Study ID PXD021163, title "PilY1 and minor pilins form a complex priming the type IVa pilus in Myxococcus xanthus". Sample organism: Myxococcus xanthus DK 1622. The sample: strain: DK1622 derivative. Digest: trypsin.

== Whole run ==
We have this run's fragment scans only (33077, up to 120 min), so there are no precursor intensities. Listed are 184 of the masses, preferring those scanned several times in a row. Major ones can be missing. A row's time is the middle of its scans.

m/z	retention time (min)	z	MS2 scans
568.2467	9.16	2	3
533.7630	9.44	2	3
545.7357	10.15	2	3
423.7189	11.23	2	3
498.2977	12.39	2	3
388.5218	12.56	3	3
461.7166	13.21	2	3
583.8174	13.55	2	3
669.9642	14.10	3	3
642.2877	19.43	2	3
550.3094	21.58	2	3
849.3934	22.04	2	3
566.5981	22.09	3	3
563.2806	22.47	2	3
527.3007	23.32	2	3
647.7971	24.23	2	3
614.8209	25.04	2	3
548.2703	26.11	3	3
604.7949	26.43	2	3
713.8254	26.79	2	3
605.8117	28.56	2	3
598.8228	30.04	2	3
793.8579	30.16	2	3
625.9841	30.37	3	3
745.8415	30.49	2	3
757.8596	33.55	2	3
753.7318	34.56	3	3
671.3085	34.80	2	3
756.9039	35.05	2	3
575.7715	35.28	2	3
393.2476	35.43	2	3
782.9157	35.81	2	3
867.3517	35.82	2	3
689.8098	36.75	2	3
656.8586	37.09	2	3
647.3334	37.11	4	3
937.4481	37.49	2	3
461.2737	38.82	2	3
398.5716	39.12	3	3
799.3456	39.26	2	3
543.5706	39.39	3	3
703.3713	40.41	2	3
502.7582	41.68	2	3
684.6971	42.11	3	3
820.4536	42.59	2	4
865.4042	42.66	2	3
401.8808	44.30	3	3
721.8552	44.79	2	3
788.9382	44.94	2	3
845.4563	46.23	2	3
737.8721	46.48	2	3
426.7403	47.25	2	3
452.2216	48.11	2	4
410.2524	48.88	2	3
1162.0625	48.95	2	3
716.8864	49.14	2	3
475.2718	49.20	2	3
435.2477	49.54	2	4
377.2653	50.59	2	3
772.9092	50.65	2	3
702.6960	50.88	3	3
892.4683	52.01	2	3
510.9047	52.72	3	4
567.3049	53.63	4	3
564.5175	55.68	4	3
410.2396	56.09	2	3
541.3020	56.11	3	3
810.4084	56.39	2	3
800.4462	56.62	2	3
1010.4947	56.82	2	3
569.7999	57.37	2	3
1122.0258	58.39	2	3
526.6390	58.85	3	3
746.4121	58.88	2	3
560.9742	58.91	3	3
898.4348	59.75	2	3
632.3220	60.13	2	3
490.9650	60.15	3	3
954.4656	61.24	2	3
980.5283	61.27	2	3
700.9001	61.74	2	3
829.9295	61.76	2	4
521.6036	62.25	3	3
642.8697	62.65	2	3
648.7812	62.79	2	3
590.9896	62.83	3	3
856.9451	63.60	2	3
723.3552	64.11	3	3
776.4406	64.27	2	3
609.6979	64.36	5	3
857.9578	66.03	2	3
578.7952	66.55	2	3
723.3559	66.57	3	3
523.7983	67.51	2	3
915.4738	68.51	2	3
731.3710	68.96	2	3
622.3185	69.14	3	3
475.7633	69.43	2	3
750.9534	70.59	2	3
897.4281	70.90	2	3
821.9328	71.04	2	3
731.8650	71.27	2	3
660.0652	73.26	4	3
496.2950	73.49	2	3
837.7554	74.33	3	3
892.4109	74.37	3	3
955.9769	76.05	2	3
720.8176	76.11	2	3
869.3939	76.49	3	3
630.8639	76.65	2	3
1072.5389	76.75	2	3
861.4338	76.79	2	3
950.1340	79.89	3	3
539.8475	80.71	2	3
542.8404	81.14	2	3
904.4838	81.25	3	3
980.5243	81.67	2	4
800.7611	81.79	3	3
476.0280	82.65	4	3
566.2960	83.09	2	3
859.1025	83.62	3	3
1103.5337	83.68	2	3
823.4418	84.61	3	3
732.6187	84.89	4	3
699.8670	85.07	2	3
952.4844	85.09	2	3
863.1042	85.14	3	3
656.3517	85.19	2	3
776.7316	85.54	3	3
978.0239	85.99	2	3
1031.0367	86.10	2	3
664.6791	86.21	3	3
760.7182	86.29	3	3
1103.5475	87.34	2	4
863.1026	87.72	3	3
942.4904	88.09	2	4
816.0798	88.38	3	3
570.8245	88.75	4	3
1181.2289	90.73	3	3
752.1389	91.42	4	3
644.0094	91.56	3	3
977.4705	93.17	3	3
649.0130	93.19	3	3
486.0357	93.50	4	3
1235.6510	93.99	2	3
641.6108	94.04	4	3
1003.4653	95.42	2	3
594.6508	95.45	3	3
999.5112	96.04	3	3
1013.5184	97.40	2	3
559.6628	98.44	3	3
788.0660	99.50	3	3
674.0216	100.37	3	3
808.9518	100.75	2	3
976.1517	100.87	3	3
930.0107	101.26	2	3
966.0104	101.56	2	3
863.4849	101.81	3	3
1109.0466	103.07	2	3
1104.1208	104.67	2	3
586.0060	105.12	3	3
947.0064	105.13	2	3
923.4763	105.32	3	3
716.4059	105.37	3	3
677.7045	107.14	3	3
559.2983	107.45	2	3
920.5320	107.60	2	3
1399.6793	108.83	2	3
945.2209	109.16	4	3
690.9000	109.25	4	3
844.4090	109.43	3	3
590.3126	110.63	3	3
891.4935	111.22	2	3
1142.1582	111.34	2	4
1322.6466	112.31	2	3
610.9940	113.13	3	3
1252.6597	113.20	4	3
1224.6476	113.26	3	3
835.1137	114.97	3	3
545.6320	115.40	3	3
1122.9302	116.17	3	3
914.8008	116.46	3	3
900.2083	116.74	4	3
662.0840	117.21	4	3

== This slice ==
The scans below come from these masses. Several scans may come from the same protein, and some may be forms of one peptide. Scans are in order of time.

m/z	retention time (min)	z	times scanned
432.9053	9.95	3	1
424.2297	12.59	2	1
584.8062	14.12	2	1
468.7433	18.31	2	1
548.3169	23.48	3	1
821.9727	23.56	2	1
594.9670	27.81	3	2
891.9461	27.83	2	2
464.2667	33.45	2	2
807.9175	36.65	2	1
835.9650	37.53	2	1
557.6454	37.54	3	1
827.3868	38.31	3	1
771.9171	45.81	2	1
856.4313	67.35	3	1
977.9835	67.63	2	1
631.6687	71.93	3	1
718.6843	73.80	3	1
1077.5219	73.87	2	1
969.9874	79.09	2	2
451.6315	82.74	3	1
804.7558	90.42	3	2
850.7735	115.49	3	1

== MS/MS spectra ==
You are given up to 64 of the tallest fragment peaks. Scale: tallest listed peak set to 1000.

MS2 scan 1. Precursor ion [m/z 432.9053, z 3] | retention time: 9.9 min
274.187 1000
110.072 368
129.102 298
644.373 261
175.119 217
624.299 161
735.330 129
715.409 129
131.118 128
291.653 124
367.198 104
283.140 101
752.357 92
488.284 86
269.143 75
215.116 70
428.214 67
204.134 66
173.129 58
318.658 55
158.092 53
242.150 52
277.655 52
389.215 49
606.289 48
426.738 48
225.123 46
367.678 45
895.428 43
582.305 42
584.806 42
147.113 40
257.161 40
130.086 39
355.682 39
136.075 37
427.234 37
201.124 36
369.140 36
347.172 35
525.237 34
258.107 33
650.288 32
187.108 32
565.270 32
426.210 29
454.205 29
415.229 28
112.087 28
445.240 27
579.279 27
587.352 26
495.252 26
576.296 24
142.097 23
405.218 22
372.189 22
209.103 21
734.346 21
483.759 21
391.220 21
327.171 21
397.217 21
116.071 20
Best hit: KTTNHAGVVDVR [0.99]
Source protein: Uncharacterized protein (MXAN_4211, Q1D4N7)
Peak assignments: 110.072 imm H | 112.087 imm R-NH3 | 158.092 y1-NH3 | 175.119 y1 | 209.103 internal HA | 257.161 y2-NH3 | 274.187 y2 | 283.140 b5-NH3^2+ | 291.653 b5^2+ | 318.658 b6-NH3^2+ | 327.171 b6^2+ | 347.172 b7-NH3^2+ | 355.682 b7^2+ | 372.189 y3-NH3 | 389.215 y3 | 405.218 b8^2+ | 426.738 y8^2+ | 427.234 precursor-NH3^3+ | 428.214 b4-NH3 | 445.240 b4 | 454.205 internal TTNH | 483.759 y9^2+ | 488.284 y4 | 565.270 b5-NH3 | 576.296 y11-NH3^2+ | 582.305 b5 | 584.806 y11^2+ | 587.352 y5 | 644.373 y6 | 715.409 y7

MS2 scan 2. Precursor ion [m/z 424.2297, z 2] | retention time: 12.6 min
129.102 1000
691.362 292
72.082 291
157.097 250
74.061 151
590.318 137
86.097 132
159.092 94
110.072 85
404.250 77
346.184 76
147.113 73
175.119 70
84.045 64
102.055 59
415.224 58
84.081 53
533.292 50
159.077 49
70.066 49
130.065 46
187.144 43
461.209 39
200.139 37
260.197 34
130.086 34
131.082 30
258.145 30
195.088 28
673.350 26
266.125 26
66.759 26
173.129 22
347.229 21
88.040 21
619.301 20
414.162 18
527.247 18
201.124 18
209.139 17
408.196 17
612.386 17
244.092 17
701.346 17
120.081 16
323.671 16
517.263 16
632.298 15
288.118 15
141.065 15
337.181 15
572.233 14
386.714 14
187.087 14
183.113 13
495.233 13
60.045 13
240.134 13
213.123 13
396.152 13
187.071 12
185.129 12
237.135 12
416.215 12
Best hit: GVTGEGSLK [0.99]
Source protein: Uncharacterized protein (MXAN_4211, Q1D4N7)
Peak assignments: 60.045 imm S | 72.082 imm V | 74.061 imm T | 84.045 imm E-H2O | 84.081 imm K-NH3 | 86.097 imm L/I | 102.055 imm E | 129.102 a2 | 130.086 y1-NH3 | 131.082 internal TG-CO | 141.065 internal TG-H2O | 147.113 y1 | 157.097 b2 | 159.077 internal TG | 173.129 internal VT-CO | 183.113 internal VT-H2O | 187.071 internal GE | 201.124 internal VT | 240.134 b3-H2O | 244.092 internal GEG | 258.145 b3 | 260.197 y2 | 288.118 internal TGE | 337.181 y7-H2O^2+ | 346.184 y7^2+ | 347.229 y3 | 386.714 y8-H2O^2+ | 404.250 y4 | 415.224 precursor-H2O^2+ | 533.292 y5 | 590.318 y6 | 673.350 y7-H2O | 691.362 y7 | 701.346 b8

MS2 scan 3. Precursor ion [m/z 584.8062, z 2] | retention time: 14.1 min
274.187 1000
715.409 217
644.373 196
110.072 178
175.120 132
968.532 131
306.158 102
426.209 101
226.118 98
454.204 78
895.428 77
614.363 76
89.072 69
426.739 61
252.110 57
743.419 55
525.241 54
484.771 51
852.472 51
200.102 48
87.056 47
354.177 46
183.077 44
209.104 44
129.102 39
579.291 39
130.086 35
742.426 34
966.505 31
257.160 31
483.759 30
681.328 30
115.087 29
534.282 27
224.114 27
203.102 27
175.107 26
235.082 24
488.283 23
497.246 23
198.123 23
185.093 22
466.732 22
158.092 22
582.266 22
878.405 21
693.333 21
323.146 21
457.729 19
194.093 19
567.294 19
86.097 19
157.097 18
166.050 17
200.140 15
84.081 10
Compared with scan 1, the neutral mass is about 128.10 Da lighter. Shared peaks include scan 1's y1, y2, y4, y6, y7, y8^2+ and y9^2+. Shifted by that mass: scan 1's b5 to 454.204 (b4 here).
Best hit: TTNHAGVVDVR [0.99]
Source protein: Uncharacterized protein (MXAN_4211, Q1D4N7)
Peak assignments: 87.056 imm N | 110.072 imm H | 129.102 internal GV-CO | 157.097 internal GV | 158.092 y1-NH3 | 175.107 a2 | 175.120 y1 | 185.093 b2-H2O | 203.102 b2 | 209.104 internal HA | 224.114 internal NH-CO | 252.110 internal NH | 257.160 y2-NH3 | 274.187 y2 | 323.146 internal NHA | 426.209 a4 | 426.739 y8^2+ | 454.204 b4 | 483.759 y9^2+ | 488.283 y4 | 497.246 a5 | 525.241 b5 | 534.282 y10^2+ | 582.266 b6 | 644.373 y6 | 681.328 b7 | 715.409 y7 | 852.472 y8 | 878.405 b9-NH3 | 895.428 b9 | 966.505 y9

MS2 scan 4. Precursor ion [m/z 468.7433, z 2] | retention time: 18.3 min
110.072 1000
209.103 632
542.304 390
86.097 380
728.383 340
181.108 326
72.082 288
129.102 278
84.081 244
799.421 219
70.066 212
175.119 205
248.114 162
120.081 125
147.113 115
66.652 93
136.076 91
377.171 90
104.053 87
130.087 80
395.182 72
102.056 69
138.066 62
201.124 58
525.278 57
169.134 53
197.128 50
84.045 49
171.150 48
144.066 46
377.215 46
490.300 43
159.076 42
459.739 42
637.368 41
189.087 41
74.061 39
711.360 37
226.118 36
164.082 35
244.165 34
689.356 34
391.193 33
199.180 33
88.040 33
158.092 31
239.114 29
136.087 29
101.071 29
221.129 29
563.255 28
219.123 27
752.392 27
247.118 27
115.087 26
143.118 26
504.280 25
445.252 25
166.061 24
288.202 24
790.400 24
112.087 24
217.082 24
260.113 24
Best hit: HAWPGNVR [0.99]
Source protein: Sigma-54 dependent DNA-binding response regulator SasR (sasR, Q1DCW9)
Peak assignments: 70.066 imm P | 72.082 imm V | 110.072 imm H | 112.087 imm R-NH3 | 158.092 y1-NH3 | 175.119 y1 | 181.108 a2 | 209.103 b2 | 377.171 b3-H2O | 395.182 b3 | 445.252 y4 | 459.739 precursor-H2O^2+ | 525.278 y5-NH3 | 542.304 y5 | 711.360 y6-NH3 | 728.383 y6 | 799.421 y7

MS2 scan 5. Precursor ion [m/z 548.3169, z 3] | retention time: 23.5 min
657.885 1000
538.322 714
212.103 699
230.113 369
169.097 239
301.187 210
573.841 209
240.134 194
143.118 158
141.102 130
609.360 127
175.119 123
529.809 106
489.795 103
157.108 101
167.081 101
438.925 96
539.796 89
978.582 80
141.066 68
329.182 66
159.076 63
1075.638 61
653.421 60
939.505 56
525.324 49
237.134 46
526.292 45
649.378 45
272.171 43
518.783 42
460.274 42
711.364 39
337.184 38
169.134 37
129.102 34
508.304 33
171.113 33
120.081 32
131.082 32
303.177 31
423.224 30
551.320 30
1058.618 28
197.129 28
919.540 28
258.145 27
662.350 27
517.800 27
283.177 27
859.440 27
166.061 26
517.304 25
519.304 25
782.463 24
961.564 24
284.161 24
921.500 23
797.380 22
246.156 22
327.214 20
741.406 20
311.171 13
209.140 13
Best hit: ASAVPAAPPVEKPRPR [0.99]
Source protein: Uncharacterized protein (MXAN_4211, Q1D4N7)
Peak assignments: 131.082 a2 | 141.066 b2-H2O | 141.102 internal PA-CO | 143.118 internal AV-CO | 157.108 y1-H2O | 159.076 b2 | 169.097 internal PA | 169.134 internal VP-CO | 171.113 internal AV | 175.119 y1 | 197.129 internal VP | 212.103 b3-H2O | 230.113 b3 | 240.134 internal PAA | 258.145 internal EK | 272.171 y2 | 301.187 a4 | 311.171 b4-H2O | 327.214 y5^2+ | 329.182 b4 | 337.184 internal PAAP | 423.224 internal PPVE | 489.795 y8^2+ | 508.304 y4-NH3 | 525.324 y4 | 529.809 y9-NH3^2+ | 538.322 y9^2+ | 551.320 internal PPVEK | 573.841 y10^2+ | 609.360 y11^2+ | 649.378 y12-NH3^2+ | 653.421 y5 | 657.885 y12^2+ | 782.463 y6 | 961.564 y8-NH3 | 978.582 y8 | 1058.618 y9-NH3 | 1075.638 y9

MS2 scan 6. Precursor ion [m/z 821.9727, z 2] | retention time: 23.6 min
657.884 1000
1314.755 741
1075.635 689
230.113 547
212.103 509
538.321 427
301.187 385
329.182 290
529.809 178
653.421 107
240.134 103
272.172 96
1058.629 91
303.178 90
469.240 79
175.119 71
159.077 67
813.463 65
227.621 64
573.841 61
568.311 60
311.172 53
The same neutral mass as scan 5, at another charge and at about the same time. Recurring here: scan 5's b4, y1, y2, y5, y9, y9^2+, y10^2+ and y12^2+.
Best hit: ASAVPAAPPVEKPRPR [0.99]
Source protein: Uncharacterized protein (MXAN_4211, Q1D4N7)
Peak assignments: 159.077 b2 | 175.119 y1 | 212.103 b3-H2O | 230.113 b3 | 240.134 internal PAA | 272.172 y2 | 301.187 a4 | 311.172 b4-H2O | 329.182 b4 | 529.809 y9-NH3^2+ | 538.321 y9^2+ | 568.311 b7 | 573.841 y10^2+ | 653.421 y5 | 657.884 y12^2+ | 813.463 precursor-NH3^2+ | 1075.635 y9 | 1314.755 y12

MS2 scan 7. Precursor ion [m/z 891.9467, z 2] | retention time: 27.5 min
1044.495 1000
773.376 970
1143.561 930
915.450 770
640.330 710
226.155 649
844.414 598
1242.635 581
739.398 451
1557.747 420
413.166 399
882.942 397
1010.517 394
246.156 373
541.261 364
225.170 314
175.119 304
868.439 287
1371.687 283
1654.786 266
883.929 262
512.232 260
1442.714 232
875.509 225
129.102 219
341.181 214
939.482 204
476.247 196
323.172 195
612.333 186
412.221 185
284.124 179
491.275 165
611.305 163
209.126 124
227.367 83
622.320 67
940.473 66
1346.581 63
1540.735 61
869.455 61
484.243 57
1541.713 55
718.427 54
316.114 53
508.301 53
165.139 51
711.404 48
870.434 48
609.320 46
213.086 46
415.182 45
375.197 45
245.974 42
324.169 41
Best hit: KPDAEVVEAAPAETEAR [0.99]
Source protein: Uncharacterized protein (MXAN_4211, Q1D4N7)
Peak assignments: 175.119 y1 | 209.126 b2-NH3 | 213.086 internal PD | 226.155 b2 | 246.156 y2 | 284.124 internal PDA | 316.114 internal DAE | 323.172 b3-H2O | 341.181 b3 | 375.197 y3 | 412.221 b4 | 413.166 internal PDAE | 415.182 internal DAEV | 476.247 y4 | 512.232 internal PDAEV | 541.261 b5 | 611.305 internal PDAEVV | 612.333 a6 | 622.320 b6-H2O | 640.330 b6 | 711.404 a7 | 739.398 b7 | 773.376 y7 | 844.414 y8 | 868.439 b8 | 882.942 precursor-H2O^2+ | 915.450 y9 | 939.482 b9 | 1010.517 b10 | 1044.495 y10 | 1143.561 y11 | 1242.635 y12 | 1371.687 y13 | 1442.714 y14 | 1557.747 y15 | 1654.786 y16

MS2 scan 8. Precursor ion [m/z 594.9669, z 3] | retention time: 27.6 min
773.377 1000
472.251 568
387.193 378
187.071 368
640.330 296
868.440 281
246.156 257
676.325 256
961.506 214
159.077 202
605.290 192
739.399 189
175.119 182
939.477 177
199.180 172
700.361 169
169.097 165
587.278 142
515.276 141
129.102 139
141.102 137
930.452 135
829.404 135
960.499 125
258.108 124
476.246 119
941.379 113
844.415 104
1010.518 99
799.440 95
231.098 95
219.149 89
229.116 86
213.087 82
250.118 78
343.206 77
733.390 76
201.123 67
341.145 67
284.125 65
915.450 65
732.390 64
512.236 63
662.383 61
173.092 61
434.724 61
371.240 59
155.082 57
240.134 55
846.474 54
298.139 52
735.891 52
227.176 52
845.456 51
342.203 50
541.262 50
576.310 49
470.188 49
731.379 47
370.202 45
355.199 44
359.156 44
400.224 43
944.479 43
Same neutral mass as scan 7, in a different charge state and at about the same time. The peaks in common include scan 7's b9, b10, y1, y2, y4, y7, y8 and y9.
Best hit: KPDAEVVEAAPAETEAR [0.99]
Source protein: Uncharacterized protein (MXAN_4211, Q1D4N7)
Peak assignments: 141.102 internal AP-CO | 159.077 internal DA-CO | 169.097 internal AP | 175.119 y1 | 187.071 internal DA | 201.123 internal EV-CO | 213.087 internal PD | 229.116 internal EV | 231.098 internal ET | 240.134 internal AAP | 246.156 y2 | 284.125 internal PDA | 298.139 internal PAE | 370.202 b7^2+ | 387.193 y7^2+ | 434.724 b8^2+ | 476.246 y4 | 512.236 internal PDAEV | 541.262 b5 | 587.278 y5-H2O | 605.290 y5 | 640.330 b6 | 676.325 y6 | 739.399 b7 | 773.377 y7 | 844.415 y8 | 868.440 b8 | 915.450 y9 | 939.477 b9 | 1010.518 b10

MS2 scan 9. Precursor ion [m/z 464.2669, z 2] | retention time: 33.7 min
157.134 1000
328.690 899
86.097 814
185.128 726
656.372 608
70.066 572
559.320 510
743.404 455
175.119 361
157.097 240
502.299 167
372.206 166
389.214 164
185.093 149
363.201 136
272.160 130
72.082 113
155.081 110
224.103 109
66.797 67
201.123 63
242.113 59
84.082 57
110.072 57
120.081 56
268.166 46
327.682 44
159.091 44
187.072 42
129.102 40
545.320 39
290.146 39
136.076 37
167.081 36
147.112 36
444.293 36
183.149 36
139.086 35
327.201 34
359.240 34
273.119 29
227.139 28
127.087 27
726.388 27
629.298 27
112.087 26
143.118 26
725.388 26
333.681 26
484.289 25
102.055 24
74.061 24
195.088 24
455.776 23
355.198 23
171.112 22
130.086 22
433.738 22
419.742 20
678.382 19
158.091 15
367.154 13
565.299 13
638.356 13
Best hit: ALSPGLVDR [0.99]
Source protein: Uncharacterized protein (MXAN_4211, Q1D4N7)
Peak assignments: 70.066 imm P | 72.082 imm V | 86.097 imm L/I | 112.087 imm R-NH3 | 127.087 internal PG-CO | 143.118 internal GL-CO | 155.081 internal PG | 157.097 internal SP-CO | 157.134 a2 | 158.091 y1-NH3 | 167.081 internal SP-H2O | 171.112 internal GL | 175.119 y1 | 185.093 internal SP | 185.128 b2 | 201.123 internal LS | 224.103 internal SPG-H2O | 242.113 internal SPG | 268.166 internal PGL | 272.160 b3 | 273.119 y2-NH3 | 290.146 y2 | 328.690 y6^2+ | 355.198 internal LSPG | 363.201 y7-H2O^2+ | 372.206 y7^2+ | 389.214 y3 | 419.742 y8-H2O^2+ | 484.289 y4-H2O | 502.299 y4 | 559.320 y5 | 638.356 y6-H2O | 656.372 y6 | 725.388 y7-H2O | 743.404 y7

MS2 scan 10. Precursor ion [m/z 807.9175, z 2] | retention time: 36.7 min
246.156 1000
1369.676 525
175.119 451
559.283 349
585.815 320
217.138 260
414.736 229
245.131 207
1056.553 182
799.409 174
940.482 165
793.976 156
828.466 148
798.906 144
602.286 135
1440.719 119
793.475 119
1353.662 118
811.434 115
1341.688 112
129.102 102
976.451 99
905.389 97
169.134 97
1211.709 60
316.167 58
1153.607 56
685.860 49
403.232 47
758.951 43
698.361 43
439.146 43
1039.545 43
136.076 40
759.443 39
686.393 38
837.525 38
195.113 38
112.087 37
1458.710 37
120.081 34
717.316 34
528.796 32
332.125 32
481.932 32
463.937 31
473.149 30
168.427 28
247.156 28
Best hit: IMAENVELRPSEAR [0.99]
Source protein: Uncharacterized protein (MXAN_4211, Q1D4N7)
Peak assignments: 112.087 imm R-NH3 | 175.119 y1 | 217.138 a2 | 245.131 b2 | 246.156 y2 | 316.167 b3 | 332.125 internal MAE | 414.736 y7^2+ | 528.796 y9^2+ | 559.283 y5 | 585.815 y10^2+ | 685.860 y12^2+ | 698.361 y6-NH3 | 798.906 precursor-H2O^2+ | 799.409 precursor-NH3^2+ | 811.434 y7-NH3 | 828.466 y7 | 940.482 y8-NH3 | 1039.545 y9-NH3 | 1056.553 b9 | 1153.607 b10 | 1341.688 a12 | 1353.662 y12-NH3 | 1369.676 b12 | 1440.719 b13

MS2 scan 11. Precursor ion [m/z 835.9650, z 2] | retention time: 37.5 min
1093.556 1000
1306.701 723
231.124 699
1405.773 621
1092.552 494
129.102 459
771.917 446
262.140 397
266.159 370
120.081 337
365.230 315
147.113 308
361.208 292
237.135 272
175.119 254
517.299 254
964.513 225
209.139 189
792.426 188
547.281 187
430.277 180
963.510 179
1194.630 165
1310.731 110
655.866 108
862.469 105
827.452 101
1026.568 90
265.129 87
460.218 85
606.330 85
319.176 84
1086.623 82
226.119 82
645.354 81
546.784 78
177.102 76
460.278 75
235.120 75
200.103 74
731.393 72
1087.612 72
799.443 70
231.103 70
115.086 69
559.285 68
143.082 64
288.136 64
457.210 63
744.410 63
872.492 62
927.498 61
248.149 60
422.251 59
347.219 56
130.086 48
Best hit: KHVGYTLQVQGVVDK [0.99]
Source protein: Uncharacterized protein (MXAN_4211, Q1D4N7)
Peak assignments: 129.102 y1-H2O | 130.086 y1-NH3 | 147.113 y1 | 209.139 internal HV-CO | 237.135 internal HV | 248.149 b2-H2O | 262.140 y2 | 266.159 b2 | 347.219 b3-H2O | 361.208 y3 | 365.230 b3 | 422.251 b4 | 460.278 y4 | 517.299 y5 | 606.330 b11^2+ | 645.354 y6 | 655.866 b12^2+ | 771.917 y14^2+ | 799.443 b7 | 827.452 precursor-NH3^2+ | 872.492 y8 | 927.498 b8 | 1026.568 b9 | 1086.623 y10 | 1194.630 b11-NH3 | 1306.701 y12 | 1310.731 b12 | 1405.773 y13
Likely also present: AAGFETETASTGASGLAK/2 at m/z 834.90, with 143.082 b2 | 200.103 b3 | 862.469 y10 | 963.510 y11 | 1092.552 y12

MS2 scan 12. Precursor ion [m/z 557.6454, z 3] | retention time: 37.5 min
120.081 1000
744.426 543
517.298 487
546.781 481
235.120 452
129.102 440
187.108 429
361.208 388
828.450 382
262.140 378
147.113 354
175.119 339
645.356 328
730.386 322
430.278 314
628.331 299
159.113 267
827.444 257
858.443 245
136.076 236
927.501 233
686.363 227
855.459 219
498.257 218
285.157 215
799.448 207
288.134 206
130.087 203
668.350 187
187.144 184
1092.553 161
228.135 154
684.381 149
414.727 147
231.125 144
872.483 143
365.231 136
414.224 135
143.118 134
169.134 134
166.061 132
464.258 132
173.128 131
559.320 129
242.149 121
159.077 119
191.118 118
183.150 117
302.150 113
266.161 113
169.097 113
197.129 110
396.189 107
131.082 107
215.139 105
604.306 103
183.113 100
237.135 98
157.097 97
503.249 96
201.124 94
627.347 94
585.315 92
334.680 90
Same neutral mass as scan 11, in a different charge state and at about the same time. The peaks in common include scan 11's b7, b8, y1, y2, y3, y5, y6 and y8.
Best hit: KHVGYTLQVQGVVDK [0.99]
Source protein: Uncharacterized protein (MXAN_4211, Q1D4N7)
Peak assignments: 129.102 y1-H2O | 130.087 y1-NH3 | 136.076 imm Y | 147.113 y1 | 262.140 y2 | 266.161 b2 | 285.157 internal VQG | 334.680 b6-H2O^2+ | 361.208 y3 | 365.231 b3 | 464.258 b8^2+ | 517.298 y5 | 585.315 b5 | 627.347 y6-H2O | 628.331 y6-NH3 | 645.356 y6 | 668.350 b6-H2O | 686.363 b6 | 744.426 y7 | 799.448 b7 | 855.459 y8-NH3 | 872.483 y8 | 927.501 b8

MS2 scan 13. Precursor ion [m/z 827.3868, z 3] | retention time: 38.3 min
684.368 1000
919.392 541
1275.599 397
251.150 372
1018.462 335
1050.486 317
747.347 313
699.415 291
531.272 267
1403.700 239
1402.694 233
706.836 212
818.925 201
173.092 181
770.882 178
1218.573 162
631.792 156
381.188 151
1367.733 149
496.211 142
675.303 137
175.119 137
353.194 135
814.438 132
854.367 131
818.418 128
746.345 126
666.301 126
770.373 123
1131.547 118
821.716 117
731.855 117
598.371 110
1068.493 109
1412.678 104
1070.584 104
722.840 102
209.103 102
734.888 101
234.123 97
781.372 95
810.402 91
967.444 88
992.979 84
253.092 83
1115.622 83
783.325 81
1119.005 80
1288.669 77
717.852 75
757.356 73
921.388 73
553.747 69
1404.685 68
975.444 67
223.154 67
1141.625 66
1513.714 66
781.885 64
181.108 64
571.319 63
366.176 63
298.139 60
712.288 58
Best hit: TAAHDTDAALTHGSLVGDSEPMQR [0.99]
Source protein: Sigma-54 dependent DNA-binding response regulator SasR (sasR, Q1DCW9)
Peak assignments: 173.092 b2 | 175.119 y1 | 209.103 y3-NH3^2+ | 253.092 internal HD | 353.194 a4 | 381.188 b4 | 496.211 b5 | 531.272 y4 | 631.792 b13^2+ | 666.301 b14-H2O^2+ | 675.303 b14^2+ | 706.836 y13^2+ | 712.288 b7 | 722.840 b15-H2O^2+ | 731.855 b15^2+ | 746.345 y21^3+ | 747.347 y6 | 757.356 y14^2+ | 783.325 b8 | 821.716 precursor-NH3^3+ | 854.367 b9 | 919.392 y8 | 967.444 b10 | 975.444 b20^2+ | 992.979 y19^2+ | 1018.462 y9 | 1050.486 y20^2+ | 1068.493 b11 | 1119.005 y21^2+ | 1131.547 y10 | 1218.573 y11 | 1275.599 y12 | 1513.714 y14

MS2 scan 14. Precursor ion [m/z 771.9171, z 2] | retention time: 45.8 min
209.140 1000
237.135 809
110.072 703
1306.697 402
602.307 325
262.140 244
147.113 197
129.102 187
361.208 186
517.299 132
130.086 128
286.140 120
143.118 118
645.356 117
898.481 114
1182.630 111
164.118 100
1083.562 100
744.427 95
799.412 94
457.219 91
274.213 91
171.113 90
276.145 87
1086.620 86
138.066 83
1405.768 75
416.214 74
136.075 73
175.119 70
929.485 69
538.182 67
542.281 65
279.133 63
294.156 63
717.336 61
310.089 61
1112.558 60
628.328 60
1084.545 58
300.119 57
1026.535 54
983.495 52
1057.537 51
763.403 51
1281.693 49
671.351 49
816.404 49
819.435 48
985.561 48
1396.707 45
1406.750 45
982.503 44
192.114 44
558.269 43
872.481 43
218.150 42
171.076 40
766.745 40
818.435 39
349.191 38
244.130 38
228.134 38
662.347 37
Compared with scan 12, the neutral mass is about 128.09 Da lighter. Recurring here: scan 12's y1, y2, y3, y5, y6, y7 and y8. Shifted by that mass: that scan's b3 to 237.135 (b2 here), b5 to 457.219 (b4 here), b6 to 558.269 (b5 here), b7 to 671.351 (b6 here), b8 to 799.412 (b7 here).
Best hit: HVGYTLQVQGVVDK [0.99]
Source protein: Uncharacterized protein (MXAN_4211, Q1D4N7)
Peak assignments: 110.072 imm H | 129.102 y1-H2O | 130.086 y1-NH3 | 136.075 imm Y | 147.113 y1 | 209.140 a2 | 228.134 internal QV | 237.135 b2 | 244.130 y2-H2O | 262.140 y2 | 276.145 b3-H2O | 294.156 b3 | 361.208 y3 | 457.219 b4 | 517.299 y5 | 542.281 b10^2+ | 558.269 b5 | 628.328 y6-NH3 | 645.356 y6 | 671.351 b6 | 744.427 y7 | 763.403 precursor-NH3^2+ | 799.412 b7 | 872.481 y8 | 898.481 b8 | 985.561 y9 | 1026.535 b9 | 1083.562 b10 | 1086.620 y10 | 1182.630 b11 | 1281.693 b12 | 1306.697 y12 | 1396.707 b13 | 1405.768 y13
Likely also present: ADDGGAQLVDPGAMAR/2 at m/z 772.36, with 175.119 y1 | 602.307 y6 | 717.336 y7 | 816.404 y8 | 929.485 y9

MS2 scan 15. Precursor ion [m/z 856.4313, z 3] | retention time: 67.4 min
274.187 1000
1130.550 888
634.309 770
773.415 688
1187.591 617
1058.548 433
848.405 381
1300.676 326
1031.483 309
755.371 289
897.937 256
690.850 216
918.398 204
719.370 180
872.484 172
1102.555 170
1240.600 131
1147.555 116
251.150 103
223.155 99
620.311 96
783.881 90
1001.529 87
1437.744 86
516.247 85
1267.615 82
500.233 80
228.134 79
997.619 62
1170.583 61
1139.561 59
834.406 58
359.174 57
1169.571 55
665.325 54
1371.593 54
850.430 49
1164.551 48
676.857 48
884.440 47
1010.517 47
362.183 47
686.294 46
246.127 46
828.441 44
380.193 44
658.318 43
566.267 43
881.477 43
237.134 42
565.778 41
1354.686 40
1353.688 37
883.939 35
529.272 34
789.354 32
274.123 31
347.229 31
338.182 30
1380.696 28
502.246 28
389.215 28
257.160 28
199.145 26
Best hit: AVSRDEMELVHIEGEVPTSVDVR [0.99]
Source protein: Uncharacterized protein (MXAN_4211, Q1D4N7)
Peak assignments: 223.155 internal HI-CO | 237.134 internal VH | 251.150 internal HI | 257.160 y2-NH3 | 274.187 y2 | 362.183 internal HIE-H2O | 380.193 internal HIE | 389.215 y3 | 500.233 internal PTSVD | 516.247 b9^2+ | 529.272 b5 | 565.778 b10^2+ | 634.309 b11^2+ | 658.318 b6 | 690.850 b12^2+ | 719.370 y13^2+ | 755.371 b13^2+ | 773.415 y7 | 783.881 b14^2+ | 789.354 b7 | 848.405 b15^2+ | 850.430 precursor-H2O^3+ | 872.484 y8 | 897.937 b16^2+ | 918.398 b8 | 1001.529 y9 | 1031.483 b9 | 1058.548 y10 | 1102.555 a10 | 1130.550 b10 | 1147.555 b21^2+ | 1169.571 y11-H2O | 1170.583 y11-H2O iso1 | 1187.591 y11 | 1267.615 b11 | 1300.676 y12 | 1380.696 b12 | 1437.744 y13

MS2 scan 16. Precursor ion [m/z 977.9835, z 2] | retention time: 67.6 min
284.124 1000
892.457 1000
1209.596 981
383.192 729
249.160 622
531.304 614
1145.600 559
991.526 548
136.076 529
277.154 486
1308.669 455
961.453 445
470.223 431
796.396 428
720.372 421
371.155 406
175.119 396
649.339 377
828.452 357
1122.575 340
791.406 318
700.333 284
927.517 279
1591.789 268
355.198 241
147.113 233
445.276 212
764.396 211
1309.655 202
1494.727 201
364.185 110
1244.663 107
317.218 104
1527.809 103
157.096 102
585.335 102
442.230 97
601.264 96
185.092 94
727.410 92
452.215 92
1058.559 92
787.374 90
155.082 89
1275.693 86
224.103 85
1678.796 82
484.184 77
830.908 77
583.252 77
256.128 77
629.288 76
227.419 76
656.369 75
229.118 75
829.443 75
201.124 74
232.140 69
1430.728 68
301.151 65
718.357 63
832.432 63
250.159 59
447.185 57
Best hit: YLSPGEVSMVTAAGM(ox)GAGIK [0.99]
Source protein: Uncharacterized protein (MXAN_4211, Q1D4N7)
Peak assignments: 136.076 imm Y | 147.113 y1 | 155.082 internal PG | 157.096 internal SP-CO | 185.092 internal SP | 201.124 internal LS | 229.118 internal EV | 249.160 a2 | 277.154 b2 | 284.124 internal PGE | 301.151 internal TAAG | 317.218 y3 | 355.198 internal LSPG | 364.185 b3 | 371.155 internal SPGE | 383.192 internal PGEV | 445.276 y5 | 470.223 internal PGEVS | 585.335 y7-CH4SO | 601.264 internal PGEVSM | 629.288 b6-H2O | 649.339 y7 | 656.369 y8-CH4SO | 720.372 y8 | 727.410 y9-CH4SO | 764.396 y17-CH4SO^2+ | 791.406 y9 | 796.396 y17^2+ | 830.908 y18-H2O^2+ | 892.457 y10 | 991.526 y11 | 1122.575 y12 | 1145.600 y13-CH4SO | 1209.596 y13 | 1244.663 y14-CH4SO | 1308.669 y14 | 1430.728 y16-CH4SO | 1494.727 y16 | 1591.789 y17 | 1678.796 y18

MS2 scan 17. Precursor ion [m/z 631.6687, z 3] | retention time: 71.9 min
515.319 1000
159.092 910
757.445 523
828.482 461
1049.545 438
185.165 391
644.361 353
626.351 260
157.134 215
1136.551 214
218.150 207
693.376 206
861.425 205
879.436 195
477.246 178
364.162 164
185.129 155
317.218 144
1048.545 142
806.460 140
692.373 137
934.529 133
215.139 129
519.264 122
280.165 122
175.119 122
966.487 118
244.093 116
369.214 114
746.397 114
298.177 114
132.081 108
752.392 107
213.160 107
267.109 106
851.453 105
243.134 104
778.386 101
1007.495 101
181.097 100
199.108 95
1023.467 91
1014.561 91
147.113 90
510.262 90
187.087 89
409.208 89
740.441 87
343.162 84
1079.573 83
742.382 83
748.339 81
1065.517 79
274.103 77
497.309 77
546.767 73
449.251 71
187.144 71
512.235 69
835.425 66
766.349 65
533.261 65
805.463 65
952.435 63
Best hit: LPEHPGFTWAIEPTVAK [0.99]
Source protein: Uncharacterized protein (MXAN_4211, Q1D4N7)
Peak assignments: 147.113 y1 | 157.134 internal AI-CO | 159.092 imm W | 181.097 internal PT-H2O | 185.129 internal AI | 199.108 internal PT | 215.139 internal IE-CO | 218.150 y2 | 243.134 internal IE | 267.109 internal EH | 280.165 internal PTV-H2O | 298.177 internal PTV | 317.218 y3 | 364.162 internal PEH | 369.214 internal PTVA | 449.251 a4 | 477.246 b4 | 497.309 y5-H2O | 515.319 y5 | 533.261 b9^2+ | 626.351 y6-H2O | 644.361 y6 | 757.445 y7 | 778.386 b7 | 828.482 y8 | 861.425 b8-H2O | 879.436 b8 | 1014.561 y9 | 1065.517 b9 | 1136.551 b10

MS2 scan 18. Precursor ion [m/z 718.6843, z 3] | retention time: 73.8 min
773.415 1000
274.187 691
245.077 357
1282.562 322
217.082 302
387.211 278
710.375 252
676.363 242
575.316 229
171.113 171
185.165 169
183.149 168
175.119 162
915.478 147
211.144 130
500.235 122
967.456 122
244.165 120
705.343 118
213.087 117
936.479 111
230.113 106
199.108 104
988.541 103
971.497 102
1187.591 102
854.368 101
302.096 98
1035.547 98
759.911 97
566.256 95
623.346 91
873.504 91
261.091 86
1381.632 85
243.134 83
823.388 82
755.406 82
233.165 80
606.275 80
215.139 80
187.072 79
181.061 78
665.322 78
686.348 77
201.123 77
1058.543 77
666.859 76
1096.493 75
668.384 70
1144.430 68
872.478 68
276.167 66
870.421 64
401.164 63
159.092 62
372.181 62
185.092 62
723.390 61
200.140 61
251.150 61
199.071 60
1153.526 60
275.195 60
Compared with scan 15, this peptide measures about 413.24 Da lighter. Shared peaks include that scan's y2, y7, y8, y10 and y11. Moved by the same mass: that scan's b6 to 245.077 (b2 here), b11 to 854.368 (b7 here), b12 to 967.456 (b8 here).
Best hit: DEMELVHIEGEVPTSVDVR [0.99]
Source protein: Uncharacterized protein (MXAN_4211, Q1D4N7)
Peak assignments: 171.113 internal PT-CO | 175.119 y1 | 187.072 internal EG | 199.108 internal PT | 215.139 internal EL-CO | 217.082 a2 | 243.134 internal EL | 245.077 b2 | 251.150 internal HI | 261.091 internal EM | 274.187 y2 | 387.211 y7^2+ | 500.235 internal PTSVD | 575.316 y5 | 676.363 y6 | 755.406 y7-H2O | 773.415 y7 | 854.368 b7 | 872.478 y8 | 967.456 b8 | 1058.543 y10 | 1096.493 b9 | 1153.526 b10 | 1187.591 y11 | 1282.562 b11 | 1381.632 b12

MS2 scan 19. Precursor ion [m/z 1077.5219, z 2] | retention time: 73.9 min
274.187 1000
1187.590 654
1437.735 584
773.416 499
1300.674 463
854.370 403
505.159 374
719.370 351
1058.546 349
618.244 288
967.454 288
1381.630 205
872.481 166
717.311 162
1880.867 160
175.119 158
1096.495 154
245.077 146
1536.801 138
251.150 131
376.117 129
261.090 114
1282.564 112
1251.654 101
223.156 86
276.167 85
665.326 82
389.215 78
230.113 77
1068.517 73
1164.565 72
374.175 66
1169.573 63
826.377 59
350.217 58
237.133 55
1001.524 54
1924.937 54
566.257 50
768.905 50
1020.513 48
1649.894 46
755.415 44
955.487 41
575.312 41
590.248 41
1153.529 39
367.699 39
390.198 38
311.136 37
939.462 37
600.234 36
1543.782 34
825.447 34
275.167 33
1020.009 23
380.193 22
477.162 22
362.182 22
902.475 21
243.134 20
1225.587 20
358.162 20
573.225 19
Same neutral mass as scan 18, at another charge and at about the same time. Shared peaks include that scan's b12, y1, y2, y5, y7, y8, y10 and y11.
Best hit: DEMELVHIEGEVPTSVDVR [0.99]
Source protein: Uncharacterized protein (MXAN_4211, Q1D4N7)
Peak assignments: 175.119 y1 | 223.156 internal HI-CO | 237.133 internal VH | 243.134 internal EL | 245.077 b2 | 251.150 internal HI | 261.090 internal EM | 274.187 y2 | 350.217 internal LVH | 362.182 internal HIE-H2O | 374.175 internal MEL | 376.117 b3 | 380.193 internal HIE | 389.215 y3 | 477.162 a4 | 505.159 b4 | 575.312 y5 | 590.248 a5 | 600.234 b5-H2O | 618.244 b5 | 717.311 b6 | 719.370 y13^2+ | 768.905 y14^2+ | 773.416 y7 | 825.447 y15^2+ | 826.377 a7 | 854.370 b7 | 872.481 y8 | 939.462 a8 | 955.487 y17^2+ | 967.454 b8 | 1001.524 y9 | 1020.009 y18^2+ | 1020.513 y18^2+ iso1 | 1058.546 y10 | 1068.517 precursor-H2O^2+ | 1096.495 b9 | 1153.529 b10 | 1169.573 y11-H2O | 1187.590 y11 | 1282.564 b11 | 1300.674 y12 | 1381.630 b12 | 1437.735 y13 | 1536.801 y14 | 1649.894 y15 | 1880.867 b17

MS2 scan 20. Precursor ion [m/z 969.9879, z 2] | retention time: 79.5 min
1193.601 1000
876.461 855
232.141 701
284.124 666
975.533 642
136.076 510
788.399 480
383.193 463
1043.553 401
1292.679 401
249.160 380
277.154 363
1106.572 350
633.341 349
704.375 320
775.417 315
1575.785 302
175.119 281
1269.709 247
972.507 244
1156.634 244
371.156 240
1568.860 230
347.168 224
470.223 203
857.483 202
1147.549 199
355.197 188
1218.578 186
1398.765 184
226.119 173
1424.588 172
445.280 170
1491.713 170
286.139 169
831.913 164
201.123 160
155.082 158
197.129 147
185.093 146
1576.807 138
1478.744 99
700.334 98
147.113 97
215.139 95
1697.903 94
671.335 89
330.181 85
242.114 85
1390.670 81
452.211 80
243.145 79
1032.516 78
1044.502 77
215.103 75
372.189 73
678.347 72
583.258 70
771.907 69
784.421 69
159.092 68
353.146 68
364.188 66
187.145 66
Relative to scan 16, this peptide measures about 15.99 Da lighter. The peaks in common include scan 16's b2, b3, y1 and y5. Moved by the same mass: scan 16's y7 to 633.341, y8 to 704.375, y9 to 775.417, y10 to 876.461, y11 to 975.533.
Best hit: YLSPGEVSMVTAAGMGAGIK [0.99]
Source protein: Uncharacterized protein (MXAN_4211, Q1D4N7)
Peak assignments: 136.076 imm Y | 147.113 y1 | 155.082 internal PG | 185.093 internal SP | 201.123 internal LS | 242.114 internal SPG | 249.160 a2 | 277.154 b2 | 284.124 internal PGE | 286.139 internal GEV | 355.197 internal LSPG | 364.188 b3 | 371.156 internal SPGE | 383.193 internal PGEV | 445.280 y5 | 470.223 internal PGEVS | 633.341 y7 | 704.375 y8 | 775.417 y9 | 788.399 y17^2+ | 831.913 y18^2+ | 876.461 y10 | 975.533 y11 | 1106.572 y12 | 1193.601 y13 | 1292.679 y14 | 1478.744 y16 | 1575.785 y17

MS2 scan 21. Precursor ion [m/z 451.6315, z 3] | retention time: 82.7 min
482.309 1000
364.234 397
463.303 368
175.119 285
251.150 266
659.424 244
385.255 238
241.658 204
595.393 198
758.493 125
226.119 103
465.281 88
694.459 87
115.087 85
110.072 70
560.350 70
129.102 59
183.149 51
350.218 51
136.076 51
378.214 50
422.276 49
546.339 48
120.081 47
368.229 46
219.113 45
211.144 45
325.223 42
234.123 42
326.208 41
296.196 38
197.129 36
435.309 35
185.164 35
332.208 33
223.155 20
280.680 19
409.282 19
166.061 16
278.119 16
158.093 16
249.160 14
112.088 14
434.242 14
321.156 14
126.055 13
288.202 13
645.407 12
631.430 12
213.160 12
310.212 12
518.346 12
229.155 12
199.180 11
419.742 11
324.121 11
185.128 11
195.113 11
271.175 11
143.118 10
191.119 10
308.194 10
Best hit: LHIVPVVLPPLR [0.99]
Source protein: Sigma-54 dependent DNA-binding response regulator SasR (sasR, Q1DCW9)
Peak assignments: 110.072 imm H | 112.088 imm R-NH3 | 158.093 y1-NH3 | 175.119 y1 | 183.149 internal LP-CO | 185.164 internal IV-CO | 195.113 internal PP | 197.129 internal VP | 211.144 internal LP | 213.160 internal IV | 223.155 a2 | 241.658 y4^2+ | 251.150 b2 | 271.175 y2-NH3 | 280.680 b5^2+ | 288.202 y2 | 296.196 internal VPV | 310.212 internal IVP | 350.218 internal HIV | 364.234 b3 | 368.229 y3-NH3 | 385.255 y3 | 409.282 internal IVPV | 435.309 a4 | 463.303 b4 | 465.281 y4-NH3 | 482.309 y4 | 560.350 b5 | 595.393 y5 | 631.430 a6 | 659.424 b6 | 694.459 y6 | 758.493 b7

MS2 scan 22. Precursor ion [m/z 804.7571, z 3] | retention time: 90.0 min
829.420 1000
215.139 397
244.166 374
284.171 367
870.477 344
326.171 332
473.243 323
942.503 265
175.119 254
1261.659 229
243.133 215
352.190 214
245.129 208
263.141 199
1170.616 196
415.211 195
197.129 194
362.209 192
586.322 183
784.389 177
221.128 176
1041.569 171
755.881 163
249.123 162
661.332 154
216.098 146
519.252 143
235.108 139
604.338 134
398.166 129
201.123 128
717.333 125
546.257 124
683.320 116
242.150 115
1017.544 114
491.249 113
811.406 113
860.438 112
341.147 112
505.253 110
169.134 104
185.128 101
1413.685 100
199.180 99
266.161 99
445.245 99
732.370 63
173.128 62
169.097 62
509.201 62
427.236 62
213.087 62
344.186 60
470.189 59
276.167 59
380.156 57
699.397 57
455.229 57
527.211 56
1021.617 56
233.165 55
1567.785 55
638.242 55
Best hit: ELTFLLQGPDQEVLPAYVDHK [0.99]
Source protein: Uncharacterized protein (MXAN_4211, Q1D4N7)
Peak assignments: 169.097 internal PA | 213.087 internal PD | 215.139 a2 | 221.128 internal TF-CO | 235.108 internal AY | 242.150 internal LQ | 243.133 b2 | 249.123 internal TF | 263.141 internal YV | 266.161 y2-H2O | 284.171 y2 | 326.171 b3-H2O | 341.147 internal PDQ | 344.186 b3 | 362.209 internal LTF | 398.166 internal QGPD | 415.211 y7^2+ | 445.245 internal LPAY | 470.189 internal PDQE | 473.243 b4-H2O | 491.249 b4 | 546.257 internal PAYVD | 586.322 b5-H2O | 604.338 b5 | 661.332 y5 | 699.397 b6-H2O | 732.370 y6 | 755.881 y13^2+ | 784.389 y14^2+ | 811.406 y7-H2O | 829.420 y7 | 942.503 y8 | 1041.569 y9 | 1170.616 y10 | 1413.685 y12 | 1567.785 y14

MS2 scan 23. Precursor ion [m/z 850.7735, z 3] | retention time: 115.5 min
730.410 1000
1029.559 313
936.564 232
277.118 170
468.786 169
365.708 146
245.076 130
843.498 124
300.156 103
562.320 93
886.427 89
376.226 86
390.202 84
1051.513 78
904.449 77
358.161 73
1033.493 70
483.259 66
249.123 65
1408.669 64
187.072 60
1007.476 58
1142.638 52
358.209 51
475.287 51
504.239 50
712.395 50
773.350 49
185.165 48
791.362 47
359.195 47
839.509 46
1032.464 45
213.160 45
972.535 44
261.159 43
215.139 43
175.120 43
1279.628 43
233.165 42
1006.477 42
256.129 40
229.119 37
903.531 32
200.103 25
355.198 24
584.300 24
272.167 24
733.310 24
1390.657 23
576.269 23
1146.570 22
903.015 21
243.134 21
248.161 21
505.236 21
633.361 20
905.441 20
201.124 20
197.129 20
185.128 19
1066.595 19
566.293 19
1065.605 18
Best hit: FELADGGTLFLDEIGEIPASVQTK [0.99]
Source protein: Sigma-54 dependent DNA-binding response regulator SasR (sasR, Q1DCW9)
Peak assignments: 185.128 internal LA | 187.072 internal AD | 197.129 internal TL-H2O | 201.124 internal LD-CO | 215.139 internal TL | 229.119 internal LD | 233.165 internal LF-CO | 243.134 internal EL | 245.076 internal DE | 248.161 y2 | 249.123 a2 | 256.129 internal PAS | 261.159 internal LF | 277.118 b2 | 300.156 internal LAD | 355.198 internal PASV | 358.161 internal LDE | 358.209 y3-H2O | 359.195 y3-NH3 | 365.708 y7^2+ | 376.226 y3 | 390.202 b3 | 475.287 y4 | 483.259 internal PASVQ | 562.320 y5 | 576.269 b5 | 633.361 y6 | 712.395 y7-H2O | 730.410 y7 | 773.350 b8-H2O | 791.362 b8 | 843.498 y8 | 886.427 b9-H2O | 904.449 b9 | 972.535 y9 | 1029.559 y10 | 1033.493 b10-H2O | 1051.513 b10 | 1142.638 y11 | 1146.570 b11-H2O | 1279.628 b12 | 1390.657 b13-H2O | 1408.669 b13

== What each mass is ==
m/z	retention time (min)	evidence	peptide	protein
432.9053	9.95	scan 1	KTTNHAGVVDVR	Uncharacterized protein (Q1D4N7)
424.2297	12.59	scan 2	GVTGEGSLK	Uncharacterized protein (Q1D4N7)
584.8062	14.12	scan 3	TTNHAGVVDVR	Uncharacterized protein (Q1D4N7)
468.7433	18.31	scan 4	HAWPGNVR	sasR
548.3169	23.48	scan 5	ASAVPAAPPVEKPRPR	Uncharacterized protein (Q1D4N7)
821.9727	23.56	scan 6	ASAVPAAPPVEKPRPR	Uncharacterized protein (Q1D4N7)
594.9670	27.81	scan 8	KPDAEVVEAAPAETEAR	Uncharacterized protein (Q1D4N7)
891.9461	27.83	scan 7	KPDAEVVEAAPAETEAR	Uncharacterized protein (Q1D4N7)
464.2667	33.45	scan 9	ALSPGLVDR	Uncharacterized protein (Q1D4N7)
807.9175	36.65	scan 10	IMAENVELRPSEAR	Uncharacterized protein (Q1D4N7)
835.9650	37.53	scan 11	KHVGYTLQVQGVVDK	Uncharacterized protein (Q1D4N7)
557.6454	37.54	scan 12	KHVGYTLQVQGVVDK	Uncharacterized protein (Q1D4N7)
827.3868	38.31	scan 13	TAAHDTDAALTHGSLVGDSEPMQR	sasR
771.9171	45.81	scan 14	HVGYTLQVQGVVDK	Uncharacterized protein (Q1D4N7)
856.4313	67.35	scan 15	AVSRDEMELVHIEGEVPTSVDVR	Uncharacterized protein (Q1D4N7)
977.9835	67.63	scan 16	YLSPGEVSMVTAAGM(ox)GAGIK	Uncharacterized protein (Q1D4N7)
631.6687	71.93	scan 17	LPEHPGFTWAIEPTVAK	Uncharacterized protein (Q1D4N7)
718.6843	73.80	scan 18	DEMELVHIEGEVPTSVDVR	Uncharacterized protein (Q1D4N7)
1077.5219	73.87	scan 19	DEMELVHIEGEVPTSVDVR	Uncharacterized protein (Q1D4N7)
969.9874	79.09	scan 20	YLSPGEVSMVTAAGMGAGIK	Uncharacterized protein (Q1D4N7)
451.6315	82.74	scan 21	LHIVPVVLPPLR	sasR
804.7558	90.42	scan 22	ELTFLLQGPDQEVLPAYVDHK	Uncharacterized protein (Q1D4N7)
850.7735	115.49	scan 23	FELADGGTLFLDEIGEIPASVQTK	sasR

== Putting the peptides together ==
- Scans 1, 2, 3, 5, 6, 7, 8, 9, 10, 11, 12, 14, 15, 16, 17, 18, 19, 20 and 22: 14 peptides of Uncharacterized protein (MXAN_4211, Q1D4N7). These scans cover residues 118-133, 160-168, 189-209, 218-229, 235-251, 254-273, 317-331, 339-375, 384-400 and 441-449 of its 459 residues.
- Scans 4, 13, 21 and 23: 4 peptides of Sigma-54 dependent DNA-binding response regulator SasR (sasR, Q1DCW9). These scans cover residues 141-164, 243-266, 316-327 and 366-373 of its 477 residues.